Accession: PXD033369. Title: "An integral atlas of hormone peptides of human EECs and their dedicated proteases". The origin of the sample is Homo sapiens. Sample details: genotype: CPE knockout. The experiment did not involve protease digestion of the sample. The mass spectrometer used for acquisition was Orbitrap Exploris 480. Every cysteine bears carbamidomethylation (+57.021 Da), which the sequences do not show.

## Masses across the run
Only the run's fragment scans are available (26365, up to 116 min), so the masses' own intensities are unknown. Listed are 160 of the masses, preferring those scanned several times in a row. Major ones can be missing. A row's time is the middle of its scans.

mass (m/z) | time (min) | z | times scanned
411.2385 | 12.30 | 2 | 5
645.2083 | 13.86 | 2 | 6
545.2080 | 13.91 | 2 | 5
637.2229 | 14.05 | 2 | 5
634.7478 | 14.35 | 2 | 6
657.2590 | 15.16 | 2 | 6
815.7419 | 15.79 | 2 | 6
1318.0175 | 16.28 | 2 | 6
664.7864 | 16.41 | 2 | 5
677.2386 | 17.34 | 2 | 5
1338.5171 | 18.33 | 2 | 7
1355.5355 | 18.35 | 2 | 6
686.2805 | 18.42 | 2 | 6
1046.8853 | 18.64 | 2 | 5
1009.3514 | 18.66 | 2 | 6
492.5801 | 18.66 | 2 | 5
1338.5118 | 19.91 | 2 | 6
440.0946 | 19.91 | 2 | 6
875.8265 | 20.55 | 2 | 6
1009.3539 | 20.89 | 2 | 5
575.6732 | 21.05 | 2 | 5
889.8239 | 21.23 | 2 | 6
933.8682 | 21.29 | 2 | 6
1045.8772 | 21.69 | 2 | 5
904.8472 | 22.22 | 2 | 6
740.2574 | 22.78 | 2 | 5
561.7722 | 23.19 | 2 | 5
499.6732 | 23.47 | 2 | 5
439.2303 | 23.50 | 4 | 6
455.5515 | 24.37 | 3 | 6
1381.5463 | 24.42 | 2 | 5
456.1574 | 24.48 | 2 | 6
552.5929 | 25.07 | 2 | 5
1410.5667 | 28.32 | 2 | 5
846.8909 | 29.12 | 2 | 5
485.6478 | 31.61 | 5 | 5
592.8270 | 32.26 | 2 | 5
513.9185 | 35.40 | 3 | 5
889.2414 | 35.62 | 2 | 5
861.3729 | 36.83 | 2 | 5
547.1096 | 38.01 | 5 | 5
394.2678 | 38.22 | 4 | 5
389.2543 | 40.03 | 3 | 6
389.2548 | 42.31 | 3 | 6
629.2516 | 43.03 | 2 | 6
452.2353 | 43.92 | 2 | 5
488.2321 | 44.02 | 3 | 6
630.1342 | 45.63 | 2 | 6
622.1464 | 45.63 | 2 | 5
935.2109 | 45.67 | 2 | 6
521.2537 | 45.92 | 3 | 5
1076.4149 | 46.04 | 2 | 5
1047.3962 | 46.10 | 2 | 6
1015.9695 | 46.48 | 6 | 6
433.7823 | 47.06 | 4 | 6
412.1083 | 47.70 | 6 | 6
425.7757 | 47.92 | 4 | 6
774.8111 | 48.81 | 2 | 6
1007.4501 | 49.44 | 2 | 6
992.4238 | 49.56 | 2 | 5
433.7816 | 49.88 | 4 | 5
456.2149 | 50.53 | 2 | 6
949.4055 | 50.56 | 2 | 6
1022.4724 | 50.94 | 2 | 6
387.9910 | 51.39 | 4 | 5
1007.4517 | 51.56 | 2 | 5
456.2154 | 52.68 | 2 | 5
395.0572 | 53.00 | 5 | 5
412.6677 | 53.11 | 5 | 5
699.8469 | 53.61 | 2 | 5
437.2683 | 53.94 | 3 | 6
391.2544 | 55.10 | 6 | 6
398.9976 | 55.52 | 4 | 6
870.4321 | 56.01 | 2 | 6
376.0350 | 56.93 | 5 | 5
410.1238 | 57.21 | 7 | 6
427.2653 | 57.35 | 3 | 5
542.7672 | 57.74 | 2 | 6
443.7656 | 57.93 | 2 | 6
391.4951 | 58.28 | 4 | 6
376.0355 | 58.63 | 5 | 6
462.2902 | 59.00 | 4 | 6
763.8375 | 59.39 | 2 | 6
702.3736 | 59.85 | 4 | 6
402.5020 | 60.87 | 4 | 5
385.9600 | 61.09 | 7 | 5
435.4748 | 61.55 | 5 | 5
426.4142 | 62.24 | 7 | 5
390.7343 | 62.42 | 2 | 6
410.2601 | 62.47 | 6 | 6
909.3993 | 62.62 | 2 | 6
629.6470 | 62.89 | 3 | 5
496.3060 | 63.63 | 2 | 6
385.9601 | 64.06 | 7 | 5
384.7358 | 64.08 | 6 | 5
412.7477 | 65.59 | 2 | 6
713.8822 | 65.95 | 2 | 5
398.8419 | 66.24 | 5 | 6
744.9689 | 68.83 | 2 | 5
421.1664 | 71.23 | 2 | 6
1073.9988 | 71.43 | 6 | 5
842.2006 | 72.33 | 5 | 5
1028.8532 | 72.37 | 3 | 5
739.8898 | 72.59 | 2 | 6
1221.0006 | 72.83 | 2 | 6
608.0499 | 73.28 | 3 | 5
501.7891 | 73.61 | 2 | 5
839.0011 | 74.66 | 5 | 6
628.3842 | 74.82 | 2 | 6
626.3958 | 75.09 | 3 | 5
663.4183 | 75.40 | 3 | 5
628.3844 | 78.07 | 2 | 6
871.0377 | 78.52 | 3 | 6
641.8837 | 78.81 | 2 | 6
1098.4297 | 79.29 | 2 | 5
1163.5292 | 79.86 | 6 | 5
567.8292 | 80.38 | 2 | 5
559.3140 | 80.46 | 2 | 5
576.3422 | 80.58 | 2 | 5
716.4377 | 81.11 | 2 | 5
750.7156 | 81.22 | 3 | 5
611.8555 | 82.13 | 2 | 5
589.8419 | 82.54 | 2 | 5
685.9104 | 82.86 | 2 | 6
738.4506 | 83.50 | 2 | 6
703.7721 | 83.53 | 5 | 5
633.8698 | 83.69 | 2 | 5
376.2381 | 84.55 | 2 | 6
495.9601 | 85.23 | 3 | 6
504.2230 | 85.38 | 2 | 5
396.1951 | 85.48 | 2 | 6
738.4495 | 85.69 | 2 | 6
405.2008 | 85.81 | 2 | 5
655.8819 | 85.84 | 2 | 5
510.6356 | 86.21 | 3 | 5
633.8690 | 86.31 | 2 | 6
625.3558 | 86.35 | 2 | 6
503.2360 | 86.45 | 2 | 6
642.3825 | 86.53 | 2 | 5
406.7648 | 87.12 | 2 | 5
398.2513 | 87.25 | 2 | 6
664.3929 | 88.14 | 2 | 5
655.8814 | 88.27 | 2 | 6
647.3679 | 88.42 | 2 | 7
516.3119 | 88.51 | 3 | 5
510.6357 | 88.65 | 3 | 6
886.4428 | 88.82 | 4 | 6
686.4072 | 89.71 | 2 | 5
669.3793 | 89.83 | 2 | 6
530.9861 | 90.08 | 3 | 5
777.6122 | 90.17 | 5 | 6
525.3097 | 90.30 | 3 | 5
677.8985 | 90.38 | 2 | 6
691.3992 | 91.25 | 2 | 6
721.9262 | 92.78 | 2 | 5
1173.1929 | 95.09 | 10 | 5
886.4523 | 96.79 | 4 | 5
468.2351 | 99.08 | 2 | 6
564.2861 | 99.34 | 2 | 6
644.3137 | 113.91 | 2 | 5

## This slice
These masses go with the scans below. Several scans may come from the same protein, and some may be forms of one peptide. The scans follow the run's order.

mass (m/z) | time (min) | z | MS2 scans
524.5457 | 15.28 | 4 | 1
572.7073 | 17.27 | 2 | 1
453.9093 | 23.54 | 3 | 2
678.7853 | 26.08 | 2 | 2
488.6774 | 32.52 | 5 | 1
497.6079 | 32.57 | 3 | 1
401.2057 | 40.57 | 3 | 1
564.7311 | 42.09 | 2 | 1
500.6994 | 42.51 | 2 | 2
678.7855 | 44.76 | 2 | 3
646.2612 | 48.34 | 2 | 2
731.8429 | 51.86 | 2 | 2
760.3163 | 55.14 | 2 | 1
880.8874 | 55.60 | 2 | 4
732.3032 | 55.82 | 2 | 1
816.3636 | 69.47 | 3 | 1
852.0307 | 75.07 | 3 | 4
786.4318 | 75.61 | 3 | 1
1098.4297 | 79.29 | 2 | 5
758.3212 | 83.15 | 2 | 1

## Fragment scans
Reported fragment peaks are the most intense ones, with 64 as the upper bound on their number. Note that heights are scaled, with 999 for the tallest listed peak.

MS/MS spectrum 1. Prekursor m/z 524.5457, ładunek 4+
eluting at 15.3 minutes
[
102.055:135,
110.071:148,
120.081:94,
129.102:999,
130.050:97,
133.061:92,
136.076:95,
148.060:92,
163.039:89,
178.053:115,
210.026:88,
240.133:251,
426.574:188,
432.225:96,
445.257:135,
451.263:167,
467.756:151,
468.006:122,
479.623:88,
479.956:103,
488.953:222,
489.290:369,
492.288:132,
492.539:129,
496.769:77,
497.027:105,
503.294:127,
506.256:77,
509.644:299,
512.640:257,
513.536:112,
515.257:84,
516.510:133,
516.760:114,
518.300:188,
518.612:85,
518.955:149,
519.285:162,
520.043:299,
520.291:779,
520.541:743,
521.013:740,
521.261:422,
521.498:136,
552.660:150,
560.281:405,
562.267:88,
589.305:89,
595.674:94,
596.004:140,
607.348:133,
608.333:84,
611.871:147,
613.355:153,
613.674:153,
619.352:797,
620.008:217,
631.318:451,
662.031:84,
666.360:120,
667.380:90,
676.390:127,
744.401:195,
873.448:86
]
Ion assignments: {"619.352": "y15+++", "520.291": "p-NH3++++", "520.541": "p-NH3++++ iso1", "631.318": "y5+", "560.281": "y4+", "489.290": "b12+++ iso1", "520.043": "p-H2O++++", "509.644": "y12+++", "512.640": "b13+++", "240.133": "b2+", "488.953": "b12+++", "744.401": "y6+", "451.263": "b11+++", "613.355": "y10-NH3++", "552.660": "y13+++", "611.871": "b10++", "596.004": "y14+++ iso1", "102.055": "imm E", "676.390": "b11++", "130.050": "y1-H2O+", "432.225": "y3+", "595.674": "y14+++", "148.060": "y1+", "667.380": "b11-H2O++", "873.448": "y7+"}
Best hit: (pyro)-QKAEEKRKLKELAQRQE
Assignment confidence: 99%

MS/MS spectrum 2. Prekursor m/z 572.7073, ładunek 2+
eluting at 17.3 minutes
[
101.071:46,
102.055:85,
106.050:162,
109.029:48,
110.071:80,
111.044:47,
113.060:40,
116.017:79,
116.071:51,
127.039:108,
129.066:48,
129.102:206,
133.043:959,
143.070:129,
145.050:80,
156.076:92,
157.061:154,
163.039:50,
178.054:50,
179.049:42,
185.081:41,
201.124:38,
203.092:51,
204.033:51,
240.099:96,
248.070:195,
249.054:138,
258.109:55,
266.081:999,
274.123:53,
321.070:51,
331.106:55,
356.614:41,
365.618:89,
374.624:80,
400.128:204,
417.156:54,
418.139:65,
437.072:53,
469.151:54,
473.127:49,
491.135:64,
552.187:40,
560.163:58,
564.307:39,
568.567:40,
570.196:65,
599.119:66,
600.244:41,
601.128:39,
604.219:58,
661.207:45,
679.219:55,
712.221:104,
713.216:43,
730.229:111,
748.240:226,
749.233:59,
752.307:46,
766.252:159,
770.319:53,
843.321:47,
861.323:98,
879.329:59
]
Ion assignments: {"266.081": "y2+", "133.043": "imm C(cam)", "748.240": "b6-H2O+", "400.128": "b3-H2O+", "248.070": "y2-H2O+", "106.050": "y1+", "766.252": "b6+", "861.323": "b7-H2O+", "240.099": "b2-H2O+", "102.055": "a1+", "418.139": "b3+", "879.329": "b7+", "560.163": "b4-H2O+", "679.219": "b5+", "258.109": "b2+", "101.071": "imm Q", "661.207": "b5-H2O+"}
Best hit: EQCCTSICS
Assignment confidence: 99%

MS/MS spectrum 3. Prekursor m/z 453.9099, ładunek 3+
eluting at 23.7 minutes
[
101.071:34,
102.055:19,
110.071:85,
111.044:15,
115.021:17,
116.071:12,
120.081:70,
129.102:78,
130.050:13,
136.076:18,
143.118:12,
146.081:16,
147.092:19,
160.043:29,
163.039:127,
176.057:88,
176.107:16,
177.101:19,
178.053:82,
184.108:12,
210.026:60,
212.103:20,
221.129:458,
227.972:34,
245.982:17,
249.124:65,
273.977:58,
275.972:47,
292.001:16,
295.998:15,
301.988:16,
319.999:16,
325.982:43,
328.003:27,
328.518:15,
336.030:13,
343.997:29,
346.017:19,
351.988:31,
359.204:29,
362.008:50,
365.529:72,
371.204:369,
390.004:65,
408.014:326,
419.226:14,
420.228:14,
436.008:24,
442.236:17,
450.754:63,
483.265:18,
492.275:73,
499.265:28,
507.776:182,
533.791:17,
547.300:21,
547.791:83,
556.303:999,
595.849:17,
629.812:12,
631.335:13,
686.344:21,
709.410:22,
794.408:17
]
Ion assignments: {"556.303": "y10++", "221.129": "a2+", "371.204": "y10+++", "507.776": "y9++", "547.791": "y10-NH3++", "120.081": "imm F", "249.124": "b2+", "450.754": "y8++", "101.071": "imm Q", "499.265": "y9-NH3++", "709.410": "y6-NH3+", "547.300": "y10-H2O++", "212.103": "int PN", "442.236": "y8-NH3++", "420.228": "y11+++", "130.050": "y1-NH3+", "184.108": "int PN-CO"}
Best hit: TFPNSSPGLRRQ
Assignment confidence: 90%

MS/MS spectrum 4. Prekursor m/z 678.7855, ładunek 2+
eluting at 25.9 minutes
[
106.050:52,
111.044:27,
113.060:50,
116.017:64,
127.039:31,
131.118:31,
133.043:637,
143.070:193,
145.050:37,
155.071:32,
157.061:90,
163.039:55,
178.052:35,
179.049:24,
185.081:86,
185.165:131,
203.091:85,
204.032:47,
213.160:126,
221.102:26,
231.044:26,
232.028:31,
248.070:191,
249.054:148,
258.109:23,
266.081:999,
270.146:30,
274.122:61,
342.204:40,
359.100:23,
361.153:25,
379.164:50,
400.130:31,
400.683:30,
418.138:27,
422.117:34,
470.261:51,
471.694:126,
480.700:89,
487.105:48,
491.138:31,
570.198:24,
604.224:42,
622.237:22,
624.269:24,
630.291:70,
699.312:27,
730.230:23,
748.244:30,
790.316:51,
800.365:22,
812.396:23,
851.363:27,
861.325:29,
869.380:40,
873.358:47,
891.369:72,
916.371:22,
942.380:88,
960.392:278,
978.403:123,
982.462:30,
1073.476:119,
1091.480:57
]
Compared with scan 2, the neutral mass is about 212.16 Da heavier. Recurring here: scan 2's y1+ and y2+. Shifted by that mass: that scan's b2+ to 470.261 (b4+ here), b3+ to 630.291 (b5+ here), b5+ to 891.369 (b7+ here), b6+ to 978.403 (b8+ here), b7+ to 1091.480 (b9+ here).
Ion assignments: {"266.081": "y2+", "133.043": "imm C(cam)", "960.392": "b8-H2O+", "248.070": "y2-H2O+", "185.165": "a2+", "213.160": "b2+", "978.403": "b8+", "1073.476": "b9-H2O+", "891.369": "b7+", "630.291": "b5+", "274.122": "int IC", "1091.480": "b9+", "106.050": "y1+", "790.316": "b6+", "470.261": "b4+", "379.164": "y3+", "873.358": "b7-H2O+", "342.204": "b3+", "422.117": "int CCT", "400.130": "int EQC-H2O", "418.138": "int EQC", "361.153": "y3-H2O+", "258.109": "int EQ"}
Best hit: IVEQCCTSICS
Assignment confidence: 99%

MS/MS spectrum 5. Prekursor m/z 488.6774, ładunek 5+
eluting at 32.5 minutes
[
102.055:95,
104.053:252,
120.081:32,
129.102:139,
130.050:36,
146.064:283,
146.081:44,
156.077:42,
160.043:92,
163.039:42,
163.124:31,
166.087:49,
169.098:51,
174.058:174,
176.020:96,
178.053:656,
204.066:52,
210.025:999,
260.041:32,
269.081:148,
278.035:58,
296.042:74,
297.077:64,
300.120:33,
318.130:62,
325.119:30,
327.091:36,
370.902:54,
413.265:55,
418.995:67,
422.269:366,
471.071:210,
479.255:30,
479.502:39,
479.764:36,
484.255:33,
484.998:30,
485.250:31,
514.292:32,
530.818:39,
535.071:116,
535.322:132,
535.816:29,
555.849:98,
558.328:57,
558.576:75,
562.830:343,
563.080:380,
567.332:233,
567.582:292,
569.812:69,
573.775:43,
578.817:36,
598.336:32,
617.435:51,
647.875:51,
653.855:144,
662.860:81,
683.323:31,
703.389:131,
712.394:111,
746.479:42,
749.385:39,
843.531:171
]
Ion assignments: {"422.269": "y7++", "146.064": "a1+", "104.053": "imm M", "174.058": "b1+", "843.531": "y7+", "129.102": "y1-H2O+", "555.849": "y10++", "102.055": "imm E", "413.265": "y7-H2O++", "370.902": "y10+++", "617.435": "y5+", "746.479": "y6+", "749.385": "b13++"}
Best hit: (ac)-MEGVEEKKKEVPAVPETLKKK
Assignment confidence: 90%

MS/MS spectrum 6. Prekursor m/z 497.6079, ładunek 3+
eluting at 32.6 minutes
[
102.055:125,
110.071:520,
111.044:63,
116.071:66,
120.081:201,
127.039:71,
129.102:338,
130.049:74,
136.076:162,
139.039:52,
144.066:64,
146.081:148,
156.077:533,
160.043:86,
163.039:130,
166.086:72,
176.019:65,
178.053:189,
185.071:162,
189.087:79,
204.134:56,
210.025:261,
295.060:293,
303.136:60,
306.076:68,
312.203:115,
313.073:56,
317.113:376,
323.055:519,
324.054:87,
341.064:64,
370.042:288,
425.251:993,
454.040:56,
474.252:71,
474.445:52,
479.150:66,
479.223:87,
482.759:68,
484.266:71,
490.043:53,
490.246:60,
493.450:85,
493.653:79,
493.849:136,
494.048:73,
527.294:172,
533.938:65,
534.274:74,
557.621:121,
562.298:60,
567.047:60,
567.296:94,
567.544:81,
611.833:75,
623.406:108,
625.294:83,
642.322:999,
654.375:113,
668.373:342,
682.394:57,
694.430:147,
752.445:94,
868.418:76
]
Ion assignments: {"642.322": "b6+", "425.251": "y7++", "156.077": "y1+", "110.071": "imm H", "668.373": "b12++", "527.294": "b5+", "694.430": "int PEVRVL", "102.055": "imm E", "312.203": "y5++", "623.406": "y5+", "752.445": "y6+", "625.294": "b6-NH3+", "868.418": "b8+", "611.833": "b11++", "474.252": "y8-NH3++", "562.298": "b10++"}
Best hit: RLAADDPEVRVLH
Assignment confidence: 99%

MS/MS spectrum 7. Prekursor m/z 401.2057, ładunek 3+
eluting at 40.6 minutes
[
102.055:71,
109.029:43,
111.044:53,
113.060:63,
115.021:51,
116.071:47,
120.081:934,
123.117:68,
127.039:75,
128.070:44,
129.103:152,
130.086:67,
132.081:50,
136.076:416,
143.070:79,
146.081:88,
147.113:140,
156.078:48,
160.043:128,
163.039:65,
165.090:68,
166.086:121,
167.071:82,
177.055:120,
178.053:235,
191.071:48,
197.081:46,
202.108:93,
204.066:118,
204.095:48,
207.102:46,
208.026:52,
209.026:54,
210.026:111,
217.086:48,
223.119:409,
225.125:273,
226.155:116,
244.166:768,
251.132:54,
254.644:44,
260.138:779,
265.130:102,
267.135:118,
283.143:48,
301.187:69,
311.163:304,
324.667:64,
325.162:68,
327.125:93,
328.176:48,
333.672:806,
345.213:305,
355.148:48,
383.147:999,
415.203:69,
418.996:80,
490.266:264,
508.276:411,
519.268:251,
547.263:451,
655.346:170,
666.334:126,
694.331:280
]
Ion assignments: {"120.081": "imm F", "244.166": "y2+", "547.263": "b5+", "136.076": "imm Y", "508.276": "y4+", "345.213": "y3+", "694.331": "b6+", "490.266": "y4-H2O+", "519.268": "a5+", "655.346": "y5+", "129.103": "y1-H2O+", "147.113": "y1+", "666.334": "a6+", "226.155": "y2-H2O+", "265.130": "b5-H2O++", "102.055": "imm E", "325.162": "b3-H2O+", "130.086": "y1-NH3+", "328.176": "y5++", "254.644": "y4++"}
Best hit: GERGFFYTPK
Assignment confidence: 99%

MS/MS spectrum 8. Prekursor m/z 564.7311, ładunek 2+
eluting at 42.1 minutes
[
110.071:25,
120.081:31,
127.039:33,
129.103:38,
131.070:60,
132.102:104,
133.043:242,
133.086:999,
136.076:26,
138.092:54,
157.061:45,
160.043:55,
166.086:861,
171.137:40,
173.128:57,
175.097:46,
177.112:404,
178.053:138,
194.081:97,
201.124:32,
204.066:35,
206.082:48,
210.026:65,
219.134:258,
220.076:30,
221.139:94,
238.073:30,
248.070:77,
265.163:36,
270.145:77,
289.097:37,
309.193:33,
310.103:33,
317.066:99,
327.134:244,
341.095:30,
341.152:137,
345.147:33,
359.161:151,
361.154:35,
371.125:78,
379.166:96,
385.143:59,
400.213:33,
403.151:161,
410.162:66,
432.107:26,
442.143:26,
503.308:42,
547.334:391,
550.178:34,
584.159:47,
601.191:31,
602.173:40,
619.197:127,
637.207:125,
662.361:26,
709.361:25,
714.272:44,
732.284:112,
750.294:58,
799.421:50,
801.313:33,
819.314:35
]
Ion assignments: {"219.134": "y2+", "133.043": "imm C(cam)", "619.197": "b5-H2O+", "637.207": "b5+", "732.284": "b6-H2O+", "132.102": "y1+", "379.166": "y3+", "750.294": "b6+", "289.097": "b2+", "361.154": "y3-H2O+", "550.178": "b4+", "201.124": "y2-H2O+"}
Best hit: QCCTSICSL
Assignment confidence: 99%

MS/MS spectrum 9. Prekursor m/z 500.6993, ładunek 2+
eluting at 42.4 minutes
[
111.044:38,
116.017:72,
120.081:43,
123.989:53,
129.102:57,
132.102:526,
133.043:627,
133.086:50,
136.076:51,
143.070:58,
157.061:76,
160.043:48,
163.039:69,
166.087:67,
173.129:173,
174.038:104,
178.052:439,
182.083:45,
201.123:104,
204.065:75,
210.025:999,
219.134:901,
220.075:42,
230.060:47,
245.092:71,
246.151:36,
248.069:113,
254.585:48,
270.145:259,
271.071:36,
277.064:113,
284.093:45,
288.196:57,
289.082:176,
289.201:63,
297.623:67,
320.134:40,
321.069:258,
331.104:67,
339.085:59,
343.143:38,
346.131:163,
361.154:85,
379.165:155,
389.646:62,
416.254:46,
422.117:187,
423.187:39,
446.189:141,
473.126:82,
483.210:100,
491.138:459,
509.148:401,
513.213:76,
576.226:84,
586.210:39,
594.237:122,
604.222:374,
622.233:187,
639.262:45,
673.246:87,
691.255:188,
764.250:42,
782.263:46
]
Relative to scan 8, this peptide measures about 128.06 Da lighter. Shared peaks include that scan's y1+, y2+ and y3+. Moved by the same mass: that scan's b4+ to 422.117 (b3+ here), b5+ to 509.148 (b4+ here), b6+ to 622.233 (b5+ here).
Ion assignments: {"219.134": "y2+", "133.043": "a1+", "132.102": "y1+", "491.138": "b4-H2O+", "509.148": "b4+", "604.222": "b5-H2O+", "321.069": "b2+", "622.233": "b5+", "422.117": "b3+", "379.165": "y3+", "594.237": "a5+", "248.069": "int CS", "201.123": "y2-H2O+", "361.154": "y3-H2O+", "230.060": "int CS-H2O", "782.263": "b6+", "220.075": "int CS-CO", "764.250": "b6-H2O+"}
Best hit: CCTSICSL
Assignment confidence: 99%

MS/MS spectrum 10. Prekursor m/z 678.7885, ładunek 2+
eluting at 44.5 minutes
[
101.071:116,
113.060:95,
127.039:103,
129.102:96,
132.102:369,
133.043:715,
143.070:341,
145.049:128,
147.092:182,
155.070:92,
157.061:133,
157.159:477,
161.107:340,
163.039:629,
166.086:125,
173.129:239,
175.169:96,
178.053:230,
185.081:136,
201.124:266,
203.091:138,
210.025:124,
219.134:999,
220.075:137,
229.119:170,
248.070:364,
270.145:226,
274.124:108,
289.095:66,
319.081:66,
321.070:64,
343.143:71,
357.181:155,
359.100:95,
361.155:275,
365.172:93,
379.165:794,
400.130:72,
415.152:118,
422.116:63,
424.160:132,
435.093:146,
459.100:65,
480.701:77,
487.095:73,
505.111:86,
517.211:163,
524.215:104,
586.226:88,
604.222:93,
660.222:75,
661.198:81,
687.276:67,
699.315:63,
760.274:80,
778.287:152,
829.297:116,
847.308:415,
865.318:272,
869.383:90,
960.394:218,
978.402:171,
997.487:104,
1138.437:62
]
Relative to scan 8, the neutral mass is about 228.11 Da heavier. Recurring here: that scan's y1+, y2+ and y3+. Moved by the same mass: that scan's b2+ to 517.211 (b4+ here), b4+ to 778.287 (b6+ here), b5+ to 865.318 (b7+ here), b6+ to 978.402 (b8+ here).
Ion assignments: {"219.134": "y2+", "379.165": "y3+", "133.043": "imm C(cam)", "847.308": "b7-H2O+", "132.102": "y1+", "361.155": "y3-H2O+", "865.318": "b7+", "201.124": "a2+", "960.394": "b8-H2O+", "978.402": "b8+", "229.119": "b2+", "517.211": "b4+", "357.181": "b3+", "778.287": "b6+", "101.071": "imm Q", "760.274": "b6-H2O+", "422.116": "int CCT", "1138.437": "b9+"}
Best hit: VEQCCTSICSL
Assignment confidence: 99%

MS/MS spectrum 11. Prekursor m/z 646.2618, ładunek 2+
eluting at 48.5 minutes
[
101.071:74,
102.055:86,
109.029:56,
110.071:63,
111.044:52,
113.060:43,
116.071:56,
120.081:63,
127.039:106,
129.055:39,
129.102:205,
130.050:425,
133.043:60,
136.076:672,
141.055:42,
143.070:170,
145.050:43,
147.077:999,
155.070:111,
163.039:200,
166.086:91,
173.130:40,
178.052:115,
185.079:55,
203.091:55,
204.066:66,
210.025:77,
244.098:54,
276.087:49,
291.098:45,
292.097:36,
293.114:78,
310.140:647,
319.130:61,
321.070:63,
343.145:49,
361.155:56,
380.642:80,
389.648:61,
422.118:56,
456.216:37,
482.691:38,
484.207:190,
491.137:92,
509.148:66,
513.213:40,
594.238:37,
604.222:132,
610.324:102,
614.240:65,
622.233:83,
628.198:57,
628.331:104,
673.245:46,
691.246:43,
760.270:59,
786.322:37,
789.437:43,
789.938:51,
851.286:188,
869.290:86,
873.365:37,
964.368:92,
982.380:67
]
Relative to scan 9, this peptide measures about 291.12 Da heavier. Recurring here: that scan's b2+, b3+, b4+ and b5+.
Ion assignments: {"147.077": "y1+", "136.076": "imm Y", "310.140": "y2+", "130.050": "y1-NH3+", "851.286": "b7-H2O+", "604.222": "b5-H2O+", "491.137": "b4-H2O+", "964.368": "b8-H2O+", "869.290": "b7+", "622.233": "b5+", "293.114": "y2-NH3+", "101.071": "imm Q", "982.380": "b8+", "509.148": "b4+", "321.070": "b2+", "133.043": "a1+", "422.118": "b3+", "361.155": "int SIC", "343.145": "int SIC-H2O", "594.238": "a5+"}
Best hit: CCTSICSLYQ
Assignment confidence: 99%

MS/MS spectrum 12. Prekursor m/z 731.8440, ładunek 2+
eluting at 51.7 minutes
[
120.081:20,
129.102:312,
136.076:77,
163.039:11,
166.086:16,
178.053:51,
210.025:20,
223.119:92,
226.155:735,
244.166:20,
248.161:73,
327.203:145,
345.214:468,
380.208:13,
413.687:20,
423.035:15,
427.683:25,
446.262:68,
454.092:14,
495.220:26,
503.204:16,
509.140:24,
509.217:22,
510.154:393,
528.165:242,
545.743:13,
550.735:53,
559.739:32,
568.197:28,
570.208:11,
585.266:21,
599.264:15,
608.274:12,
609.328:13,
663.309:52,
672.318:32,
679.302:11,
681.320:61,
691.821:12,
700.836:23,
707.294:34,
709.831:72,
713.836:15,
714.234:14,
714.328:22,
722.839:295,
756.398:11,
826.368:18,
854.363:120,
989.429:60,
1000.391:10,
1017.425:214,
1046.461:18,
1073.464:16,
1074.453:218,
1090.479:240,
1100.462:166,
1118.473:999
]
Ion assignments: {"1118.473": "b9+", "226.155": "int PK", "345.214": "y3+", "722.839": "p-H2O++", "1090.479": "a9+", "1017.425": "b8+", "1100.462": "b9-H2O+", "327.203": "y3-H2O+", "854.363": "b7+", "136.076": "imm Y", "248.161": "y2+", "446.262": "y4+", "989.429": "a8+", "550.735": "b9-H2O++", "663.309": "b11-H2O++", "707.294": "b6+", "672.318": "b11++", "559.739": "b9++", "427.683": "b7++", "509.217": "b8++", "120.081": "imm F", "826.368": "a7+", "503.204": "b4+", "599.264": "b10-H2O++", "609.328": "y5+", "608.274": "b10++", "679.302": "a6+", "756.398": "y6+", "1000.391": "b8-NH3+"}
Best hit: CGERGFFYTPKT
Assignment confidence: 99%

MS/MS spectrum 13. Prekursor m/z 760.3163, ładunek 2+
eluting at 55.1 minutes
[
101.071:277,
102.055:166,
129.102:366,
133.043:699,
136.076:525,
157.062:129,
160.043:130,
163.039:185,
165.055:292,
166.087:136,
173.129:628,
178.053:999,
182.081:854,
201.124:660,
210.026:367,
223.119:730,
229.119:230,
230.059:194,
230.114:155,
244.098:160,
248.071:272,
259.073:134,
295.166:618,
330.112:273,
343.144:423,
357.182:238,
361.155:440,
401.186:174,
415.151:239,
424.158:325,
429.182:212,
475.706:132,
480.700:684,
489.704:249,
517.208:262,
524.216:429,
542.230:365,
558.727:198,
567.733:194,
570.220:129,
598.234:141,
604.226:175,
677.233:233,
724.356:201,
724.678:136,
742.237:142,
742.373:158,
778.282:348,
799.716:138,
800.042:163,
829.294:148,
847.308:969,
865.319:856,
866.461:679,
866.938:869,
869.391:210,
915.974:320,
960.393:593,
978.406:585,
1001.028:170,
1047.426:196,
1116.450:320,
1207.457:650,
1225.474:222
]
Compared with scan 10, this peptide measures about 163.06 Da heavier. Recurring here: scan 10's b2+, b3+, b4+, b6+, b7+ and b8+. Shifted by that mass: scan 10's y1+ to 295.166 (y2+ here), y3+ to 542.230 (y4+ here).
Ion assignments: {"847.308": "b7-H2O+", "865.319": "b7+", "182.081": "y1+", "133.043": "imm C(cam)", "201.124": "a2+", "1207.457": "b10-H2O+", "295.166": "y2+", "960.393": "b8-H2O+", "978.406": "b8+", "136.076": "imm Y", "361.155": "int SIC", "524.216": "y4-H2O+", "343.144": "int SIC-H2O", "542.230": "y4+", "778.282": "b6+", "101.071": "imm Q", "517.208": "b4+", "357.182": "b3+", "677.233": "b5+", "229.119": "b2+", "1225.474": "b10+", "102.055": "imm E"}
Best hit: VEQCCTSICSLY
Assignment confidence: 99%

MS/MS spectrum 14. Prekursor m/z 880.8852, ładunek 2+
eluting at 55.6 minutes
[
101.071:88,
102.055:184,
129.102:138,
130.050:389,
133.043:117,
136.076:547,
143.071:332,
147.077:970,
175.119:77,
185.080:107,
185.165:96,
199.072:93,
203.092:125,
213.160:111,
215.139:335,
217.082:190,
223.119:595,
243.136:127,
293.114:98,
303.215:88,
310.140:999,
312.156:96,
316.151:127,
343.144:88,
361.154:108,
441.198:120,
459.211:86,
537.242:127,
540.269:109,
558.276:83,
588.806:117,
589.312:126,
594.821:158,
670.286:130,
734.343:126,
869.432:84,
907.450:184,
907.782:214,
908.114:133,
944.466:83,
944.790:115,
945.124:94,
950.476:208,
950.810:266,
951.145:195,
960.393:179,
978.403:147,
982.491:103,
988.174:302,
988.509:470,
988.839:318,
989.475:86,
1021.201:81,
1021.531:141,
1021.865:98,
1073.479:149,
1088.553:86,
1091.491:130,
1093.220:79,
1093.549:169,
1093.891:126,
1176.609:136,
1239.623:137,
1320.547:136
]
Relative to scan 4, this peptide measures about 404.20 Da heavier. Recurring here: scan 4's b2+, b8+ and b9+. Shifted by that mass: scan 4's y2+ to 670.286 (y5+ here).
Ion assignments: {"310.140": "y2+", "147.077": "y1+", "136.076": "imm Y", "130.050": "y1-NH3+", "102.055": "imm E", "960.393": "b8-H2O+", "1073.479": "b9-H2O+", "978.403": "b8+", "1320.547": "b11-H2O+", "1091.491": "b9+", "670.286": "y5+", "133.043": "imm C(cam)", "213.160": "b2+", "361.154": "int SIC", "293.114": "y2-NH3+", "185.165": "a2+", "343.144": "int SIC-H2O", "101.071": "imm Q"}
Best hit: IVEQCCTSICSLYQ
Assignment confidence: 90%

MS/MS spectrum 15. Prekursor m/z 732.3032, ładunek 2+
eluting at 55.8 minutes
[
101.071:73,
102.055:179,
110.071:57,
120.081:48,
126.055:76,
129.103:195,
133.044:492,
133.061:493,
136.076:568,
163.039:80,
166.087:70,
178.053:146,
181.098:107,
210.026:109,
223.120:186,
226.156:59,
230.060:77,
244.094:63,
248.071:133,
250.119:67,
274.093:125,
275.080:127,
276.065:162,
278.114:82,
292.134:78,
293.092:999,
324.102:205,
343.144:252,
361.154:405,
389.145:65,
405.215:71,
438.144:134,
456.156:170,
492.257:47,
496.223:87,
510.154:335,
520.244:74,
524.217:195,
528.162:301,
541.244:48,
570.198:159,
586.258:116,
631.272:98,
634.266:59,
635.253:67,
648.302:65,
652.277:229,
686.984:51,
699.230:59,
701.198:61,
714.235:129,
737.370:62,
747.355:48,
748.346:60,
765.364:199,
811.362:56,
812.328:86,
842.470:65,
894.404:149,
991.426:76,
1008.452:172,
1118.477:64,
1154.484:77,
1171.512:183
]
Ion assignments: {"293.092": "y2+", "136.076": "imm Y", "133.061": "y1+", "133.044": "a1+", "361.154": "b3+", "343.144": "b3-H2O+", "652.277": "b5+", "324.102": "int YC", "765.364": "b6+", "524.217": "b4+", "1171.512": "b9+", "102.055": "imm E", "1008.452": "b8+", "456.156": "y3+", "276.065": "y2-NH3+", "570.198": "y4+", "894.404": "b7+", "438.144": "y3-H2O+", "248.071": "b2+", "275.080": "y2-H2O+", "496.223": "a4+", "812.328": "y6+", "278.114": "int NY", "1154.484": "b9-NH3+", "230.060": "b2-H2O+", "991.426": "b8-NH3+", "520.244": "int LENY", "101.071": "imm Q", "405.215": "int LYQ", "635.253": "b5-NH3+", "250.119": "int NY-CO", "244.094": "int EN", "737.370": "a6+", "634.266": "b5-H2O+", "747.355": "b6-H2O+"}
Best hit: CSLYQLENYCN
Assignment confidence: 99%

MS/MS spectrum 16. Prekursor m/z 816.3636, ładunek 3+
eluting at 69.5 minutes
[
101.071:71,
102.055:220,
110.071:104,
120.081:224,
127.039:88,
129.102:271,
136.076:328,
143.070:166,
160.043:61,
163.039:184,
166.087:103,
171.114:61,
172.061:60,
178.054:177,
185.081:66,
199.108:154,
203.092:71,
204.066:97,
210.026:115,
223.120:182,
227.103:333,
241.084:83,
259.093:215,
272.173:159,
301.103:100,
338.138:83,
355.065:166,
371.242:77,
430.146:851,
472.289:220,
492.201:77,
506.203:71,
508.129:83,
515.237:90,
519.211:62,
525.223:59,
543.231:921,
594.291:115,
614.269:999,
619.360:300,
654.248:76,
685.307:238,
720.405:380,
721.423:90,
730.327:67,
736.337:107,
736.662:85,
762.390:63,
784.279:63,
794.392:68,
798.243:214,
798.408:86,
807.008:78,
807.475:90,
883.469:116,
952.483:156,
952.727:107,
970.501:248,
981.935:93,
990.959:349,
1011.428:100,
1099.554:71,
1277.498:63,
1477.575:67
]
Ion assignments: {"720.405": "y6+", "990.959": "y17++", "136.076": "imm Y", "619.360": "y5+", "970.501": "y8+", "120.081": "imm F", "102.055": "imm E", "472.289": "y4+", "272.173": "y2+", "952.483": "y8-H2O+", "883.469": "y7+", "736.337": "y19+++", "110.071": "imm H", "981.935": "y17-H2O++", "338.138": "b3+", "241.084": "b2+", "492.201": "int PCHP", "371.242": "y3+", "1099.554": "y9+", "101.071": "imm Q", "1477.575": "b13+", "1277.498": "b11+"}
Best hit: (pyro)-QEPEPCHPGFDAESYTFTVPR
Assignment confidence: 99%

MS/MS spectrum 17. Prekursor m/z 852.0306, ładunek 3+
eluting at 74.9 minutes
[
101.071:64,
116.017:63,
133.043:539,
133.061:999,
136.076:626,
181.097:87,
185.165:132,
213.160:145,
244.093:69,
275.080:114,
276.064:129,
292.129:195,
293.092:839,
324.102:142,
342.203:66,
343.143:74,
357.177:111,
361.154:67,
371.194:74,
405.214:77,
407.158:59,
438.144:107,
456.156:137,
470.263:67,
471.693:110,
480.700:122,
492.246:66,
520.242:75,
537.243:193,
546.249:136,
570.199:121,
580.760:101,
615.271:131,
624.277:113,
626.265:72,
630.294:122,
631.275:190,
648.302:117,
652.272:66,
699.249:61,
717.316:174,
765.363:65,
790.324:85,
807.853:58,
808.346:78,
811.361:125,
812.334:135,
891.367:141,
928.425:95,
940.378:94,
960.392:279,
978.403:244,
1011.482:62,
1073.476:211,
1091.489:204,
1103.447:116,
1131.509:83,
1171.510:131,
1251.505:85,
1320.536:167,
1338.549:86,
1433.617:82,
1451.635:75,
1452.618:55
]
Relative to scan 14, the neutral mass is about 793.31 Da heavier. The peaks in common include that scan's b2+, b8+ and b9+. Moved by the same mass: scan 14's y1+ to 940.378 (y7+ here), y2+ to 1103.447 (y8+ here).
Ion assignments: {"133.061": "y1+", "293.092": "y2+", "136.076": "imm Y", "133.043": "imm C(cam)", "960.392": "b8-H2O+", "978.403": "b8+", "1073.476": "b9-H2O+", "1091.489": "b9+", "292.129": "int YQ", "1320.536": "b11-H2O+", "213.160": "b2+", "324.102": "int YC", "891.367": "b7+", "456.156": "y3+", "185.165": "a2+", "276.064": "y2-NH3+", "630.294": "b5+", "570.199": "y4+", "1103.447": "y8+", "275.080": "y2-H2O+", "357.177": "int VEQ", "438.144": "y3-H2O+", "940.378": "y7+", "1338.549": "b11+", "790.324": "b6+", "1433.617": "b12-H2O+", "405.214": "int LYQ", "1451.635": "b12+", "520.242": "int LENY", "343.143": "int SIC-H2O", "371.194": "int QLE", "244.093": "int EN", "470.263": "b4+", "361.154": "int SIC", "342.203": "b3+", "492.246": "int SLYQ", "101.071": "imm Q", "407.158": "int ENY"}
Best hit: IVEQCCTSICSLYQLENYCN
Assignment confidence: 99%

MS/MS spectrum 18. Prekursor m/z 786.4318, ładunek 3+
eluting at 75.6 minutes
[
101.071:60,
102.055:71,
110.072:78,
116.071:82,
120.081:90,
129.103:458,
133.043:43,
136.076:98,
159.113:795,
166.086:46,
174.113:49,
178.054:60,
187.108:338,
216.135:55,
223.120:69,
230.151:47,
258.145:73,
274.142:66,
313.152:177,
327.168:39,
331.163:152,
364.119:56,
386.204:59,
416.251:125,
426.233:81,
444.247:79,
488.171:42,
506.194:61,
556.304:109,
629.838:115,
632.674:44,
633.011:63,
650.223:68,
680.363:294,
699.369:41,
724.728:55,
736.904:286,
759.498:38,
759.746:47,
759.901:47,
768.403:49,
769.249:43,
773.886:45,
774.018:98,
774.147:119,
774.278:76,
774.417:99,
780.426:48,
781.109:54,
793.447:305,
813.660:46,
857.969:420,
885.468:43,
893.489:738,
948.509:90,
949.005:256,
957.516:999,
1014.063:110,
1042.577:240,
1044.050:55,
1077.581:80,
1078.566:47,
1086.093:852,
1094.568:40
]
Ion assignments: {"957.516": "y17++", "1086.093": "y20++", "159.113": "a2+", "893.489": "y16++", "857.969": "y15++", "187.108": "b2+", "793.447": "y14++", "680.363": "y12++", "736.904": "y13++", "949.005": "y17-NH3++", "1042.577": "y19++", "313.152": "b4-H2O+", "331.163": "b4+", "416.251": "a5+", "629.838": "y11++", "1014.063": "y18++", "556.304": "y10++", "120.081": "imm F", "948.509": "y17-H2O++", "426.233": "b5-H2O+", "1077.581": "y20-NH3++", "444.247": "b5+", "258.145": "int SGI", "102.055": "imm E", "274.142": "b3+", "101.071": "imm Q", "386.204": "int SGIQ", "780.426": "p-H2O+++", "885.468": "b9+", "1094.568": "y10-NH3+"}
Best hit: SVSGIQAELLTFPNSSPGLRRQ
Assignment confidence: 90%

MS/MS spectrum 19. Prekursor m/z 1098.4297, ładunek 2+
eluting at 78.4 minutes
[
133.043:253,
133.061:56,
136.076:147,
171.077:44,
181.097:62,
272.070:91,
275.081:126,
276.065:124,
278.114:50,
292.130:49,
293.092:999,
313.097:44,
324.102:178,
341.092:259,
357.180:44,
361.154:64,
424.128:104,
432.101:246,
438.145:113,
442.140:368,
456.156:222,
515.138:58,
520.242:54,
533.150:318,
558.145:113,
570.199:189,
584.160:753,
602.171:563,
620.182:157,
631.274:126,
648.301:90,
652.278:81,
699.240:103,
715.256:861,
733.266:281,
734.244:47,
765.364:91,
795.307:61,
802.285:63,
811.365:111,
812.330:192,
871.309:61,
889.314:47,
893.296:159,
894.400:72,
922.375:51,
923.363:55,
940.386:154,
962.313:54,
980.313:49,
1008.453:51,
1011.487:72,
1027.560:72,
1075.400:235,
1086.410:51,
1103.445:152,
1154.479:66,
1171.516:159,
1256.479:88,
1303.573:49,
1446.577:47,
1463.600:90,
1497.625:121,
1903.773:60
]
Compared with scan 17, the neutral mass is about 358.23 Da lighter. Shared peaks include scan 17's y1+, y2+, y3+, y4+, y7+ and y8+. Shifted by that mass: that scan's b5+ to 272.070 (b2+ here), b6+ to 432.101 (b3+ here), b7+ to 533.150 (b4+ here), b8+ to 620.182 (b5+ here), b9+ to 733.266 (b6+ here).
Ion assignments: {"293.092": "y2+", "715.256": "b6-H2O+", "602.171": "b5-H2O+", "533.150": "b4+", "733.266": "b6+", "133.043": "imm C(cam)", "432.101": "b3+", "1075.400": "b9-H2O+", "456.156": "y3+", "812.330": "y6+", "570.199": "y4+", "324.102": "int YC", "893.296": "b7+", "620.182": "b5+", "940.386": "y7+", "1103.445": "y8+", "136.076": "imm Y", "275.081": "y2-H2O+", "276.065": "y2-NH3+", "1497.625": "b12+", "438.145": "y3-H2O+", "699.240": "y5+", "272.070": "b2+", "1463.600": "y11+", "1256.479": "b10+", "361.154": "int SIC", "795.307": "y6-NH3+", "1903.773": "b15+", "515.138": "b4-H2O+", "133.061": "y1+", "923.363": "y7-NH3+", "520.242": "int LENY", "962.313": "b8-H2O+", "922.375": "y7-H2O+", "278.114": "int NY", "1303.573": "y10+", "292.130": "int YQ", "1446.577": "y11-NH3+", "357.180": "int LEN"}
Best hit: (pyro)-QCCTSICSLYQLENYCN
Assignment confidence: 99%

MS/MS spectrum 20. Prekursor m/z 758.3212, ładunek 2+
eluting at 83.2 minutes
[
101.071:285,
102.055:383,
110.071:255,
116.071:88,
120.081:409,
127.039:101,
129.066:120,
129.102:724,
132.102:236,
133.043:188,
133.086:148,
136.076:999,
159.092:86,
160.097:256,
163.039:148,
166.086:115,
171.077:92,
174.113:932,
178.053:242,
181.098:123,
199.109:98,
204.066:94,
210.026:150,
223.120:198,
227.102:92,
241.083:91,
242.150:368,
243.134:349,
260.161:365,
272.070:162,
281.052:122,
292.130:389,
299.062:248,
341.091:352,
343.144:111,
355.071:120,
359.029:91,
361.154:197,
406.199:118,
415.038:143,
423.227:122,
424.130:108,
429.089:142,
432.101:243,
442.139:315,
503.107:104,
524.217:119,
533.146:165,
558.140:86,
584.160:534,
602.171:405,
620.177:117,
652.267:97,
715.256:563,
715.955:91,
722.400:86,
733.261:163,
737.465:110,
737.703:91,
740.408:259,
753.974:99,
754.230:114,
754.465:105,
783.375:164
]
Compared with scan 19, this peptide measures about 680.22 Da lighter. Shared peaks include that scan's b2+, b3+, b4+, b5+ and b6+. Moved by the same mass: that scan's y7+ to 260.161 (y2+ here), y8+ to 423.227 (y3+ here), y11+ to 783.375 (y6+ here).
Ion assignments: {"136.076": "imm Y", "715.256": "b6-H2O+", "602.171": "b5-H2O+", "242.150": "y2-H2O+", "260.161": "y2+", "243.134": "y2-NH3+", "101.071": "imm Q", "432.101": "b3+", "132.102": "y1+", "361.154": "int SIC", "133.043": "imm C(cam)", "533.146": "b4+", "783.375": "y6+", "733.261": "b6+", "272.070": "b2+", "423.227": "y3+", "524.217": "int CSLY", "406.199": "y3-NH3+", "620.177": "b5+", "343.144": "int SIC-H2O"}
Best hit: (pyro)-QCCTSICSLYQL
Assignment confidence: 99%

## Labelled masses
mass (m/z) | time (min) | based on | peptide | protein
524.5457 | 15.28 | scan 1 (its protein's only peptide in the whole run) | (pyro)-QKAEEKRKLKELAQRQE | SPAG7 (rests on one peptide)
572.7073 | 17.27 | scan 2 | EQCCTSICS | INS
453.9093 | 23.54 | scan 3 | TFPNSSPGLRRQ | CDH1
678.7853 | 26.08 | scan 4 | IVEQCCTSICS | INS
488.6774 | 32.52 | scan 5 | (ac)-MEGVEEKKKEVPAVPETLKKK | RPL7
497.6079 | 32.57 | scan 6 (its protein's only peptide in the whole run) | RLAADDPEVRVLH | EFNA1 (rests on one peptide)
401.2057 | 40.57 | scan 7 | GERGFFYTPK | INS (or a close relative)
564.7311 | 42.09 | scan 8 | QCCTSICSL | INS
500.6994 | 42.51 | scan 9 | CCTSICSL | INS
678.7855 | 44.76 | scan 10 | VEQCCTSICSL | INS
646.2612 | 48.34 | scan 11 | CCTSICSLYQ | INS
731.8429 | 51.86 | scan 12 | CGERGFFYTPKT | INS (or a close relative)
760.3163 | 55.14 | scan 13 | VEQCCTSICSLY | INS
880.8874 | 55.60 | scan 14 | IVEQCCTSICSLYQ | INS
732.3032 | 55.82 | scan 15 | CSLYQLENYCN | INS
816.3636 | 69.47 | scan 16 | (pyro)-QEPEPCHPGFDAESYTFTVPR | CDH1
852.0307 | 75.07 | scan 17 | IVEQCCTSICSLYQLENYCN | INS
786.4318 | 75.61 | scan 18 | SVSGIQAELLTFPNSSPGLRRQ | CDH1
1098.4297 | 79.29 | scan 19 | (pyro)-QCCTSICSLYQLENYCN | INS
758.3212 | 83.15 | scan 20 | (pyro)-QCCTSICSLYQL | INS

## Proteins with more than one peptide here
- Scans 2, 4, 7, 8, 9, 10, 11, 12, 13, 14, 15, 17, 19 and 20: 14 peptides of Insulin (INS, P01308). These scans cover residues 43-54 and 91-110 of its 110 residues. 2 of the peptides could also come from a close relative.
- Scans 3, 16 and 18: 3 peptides of Cadherin-1 (CDH1, P12830). These scans cover residues 23-43 and 131-152 of its 882 residues.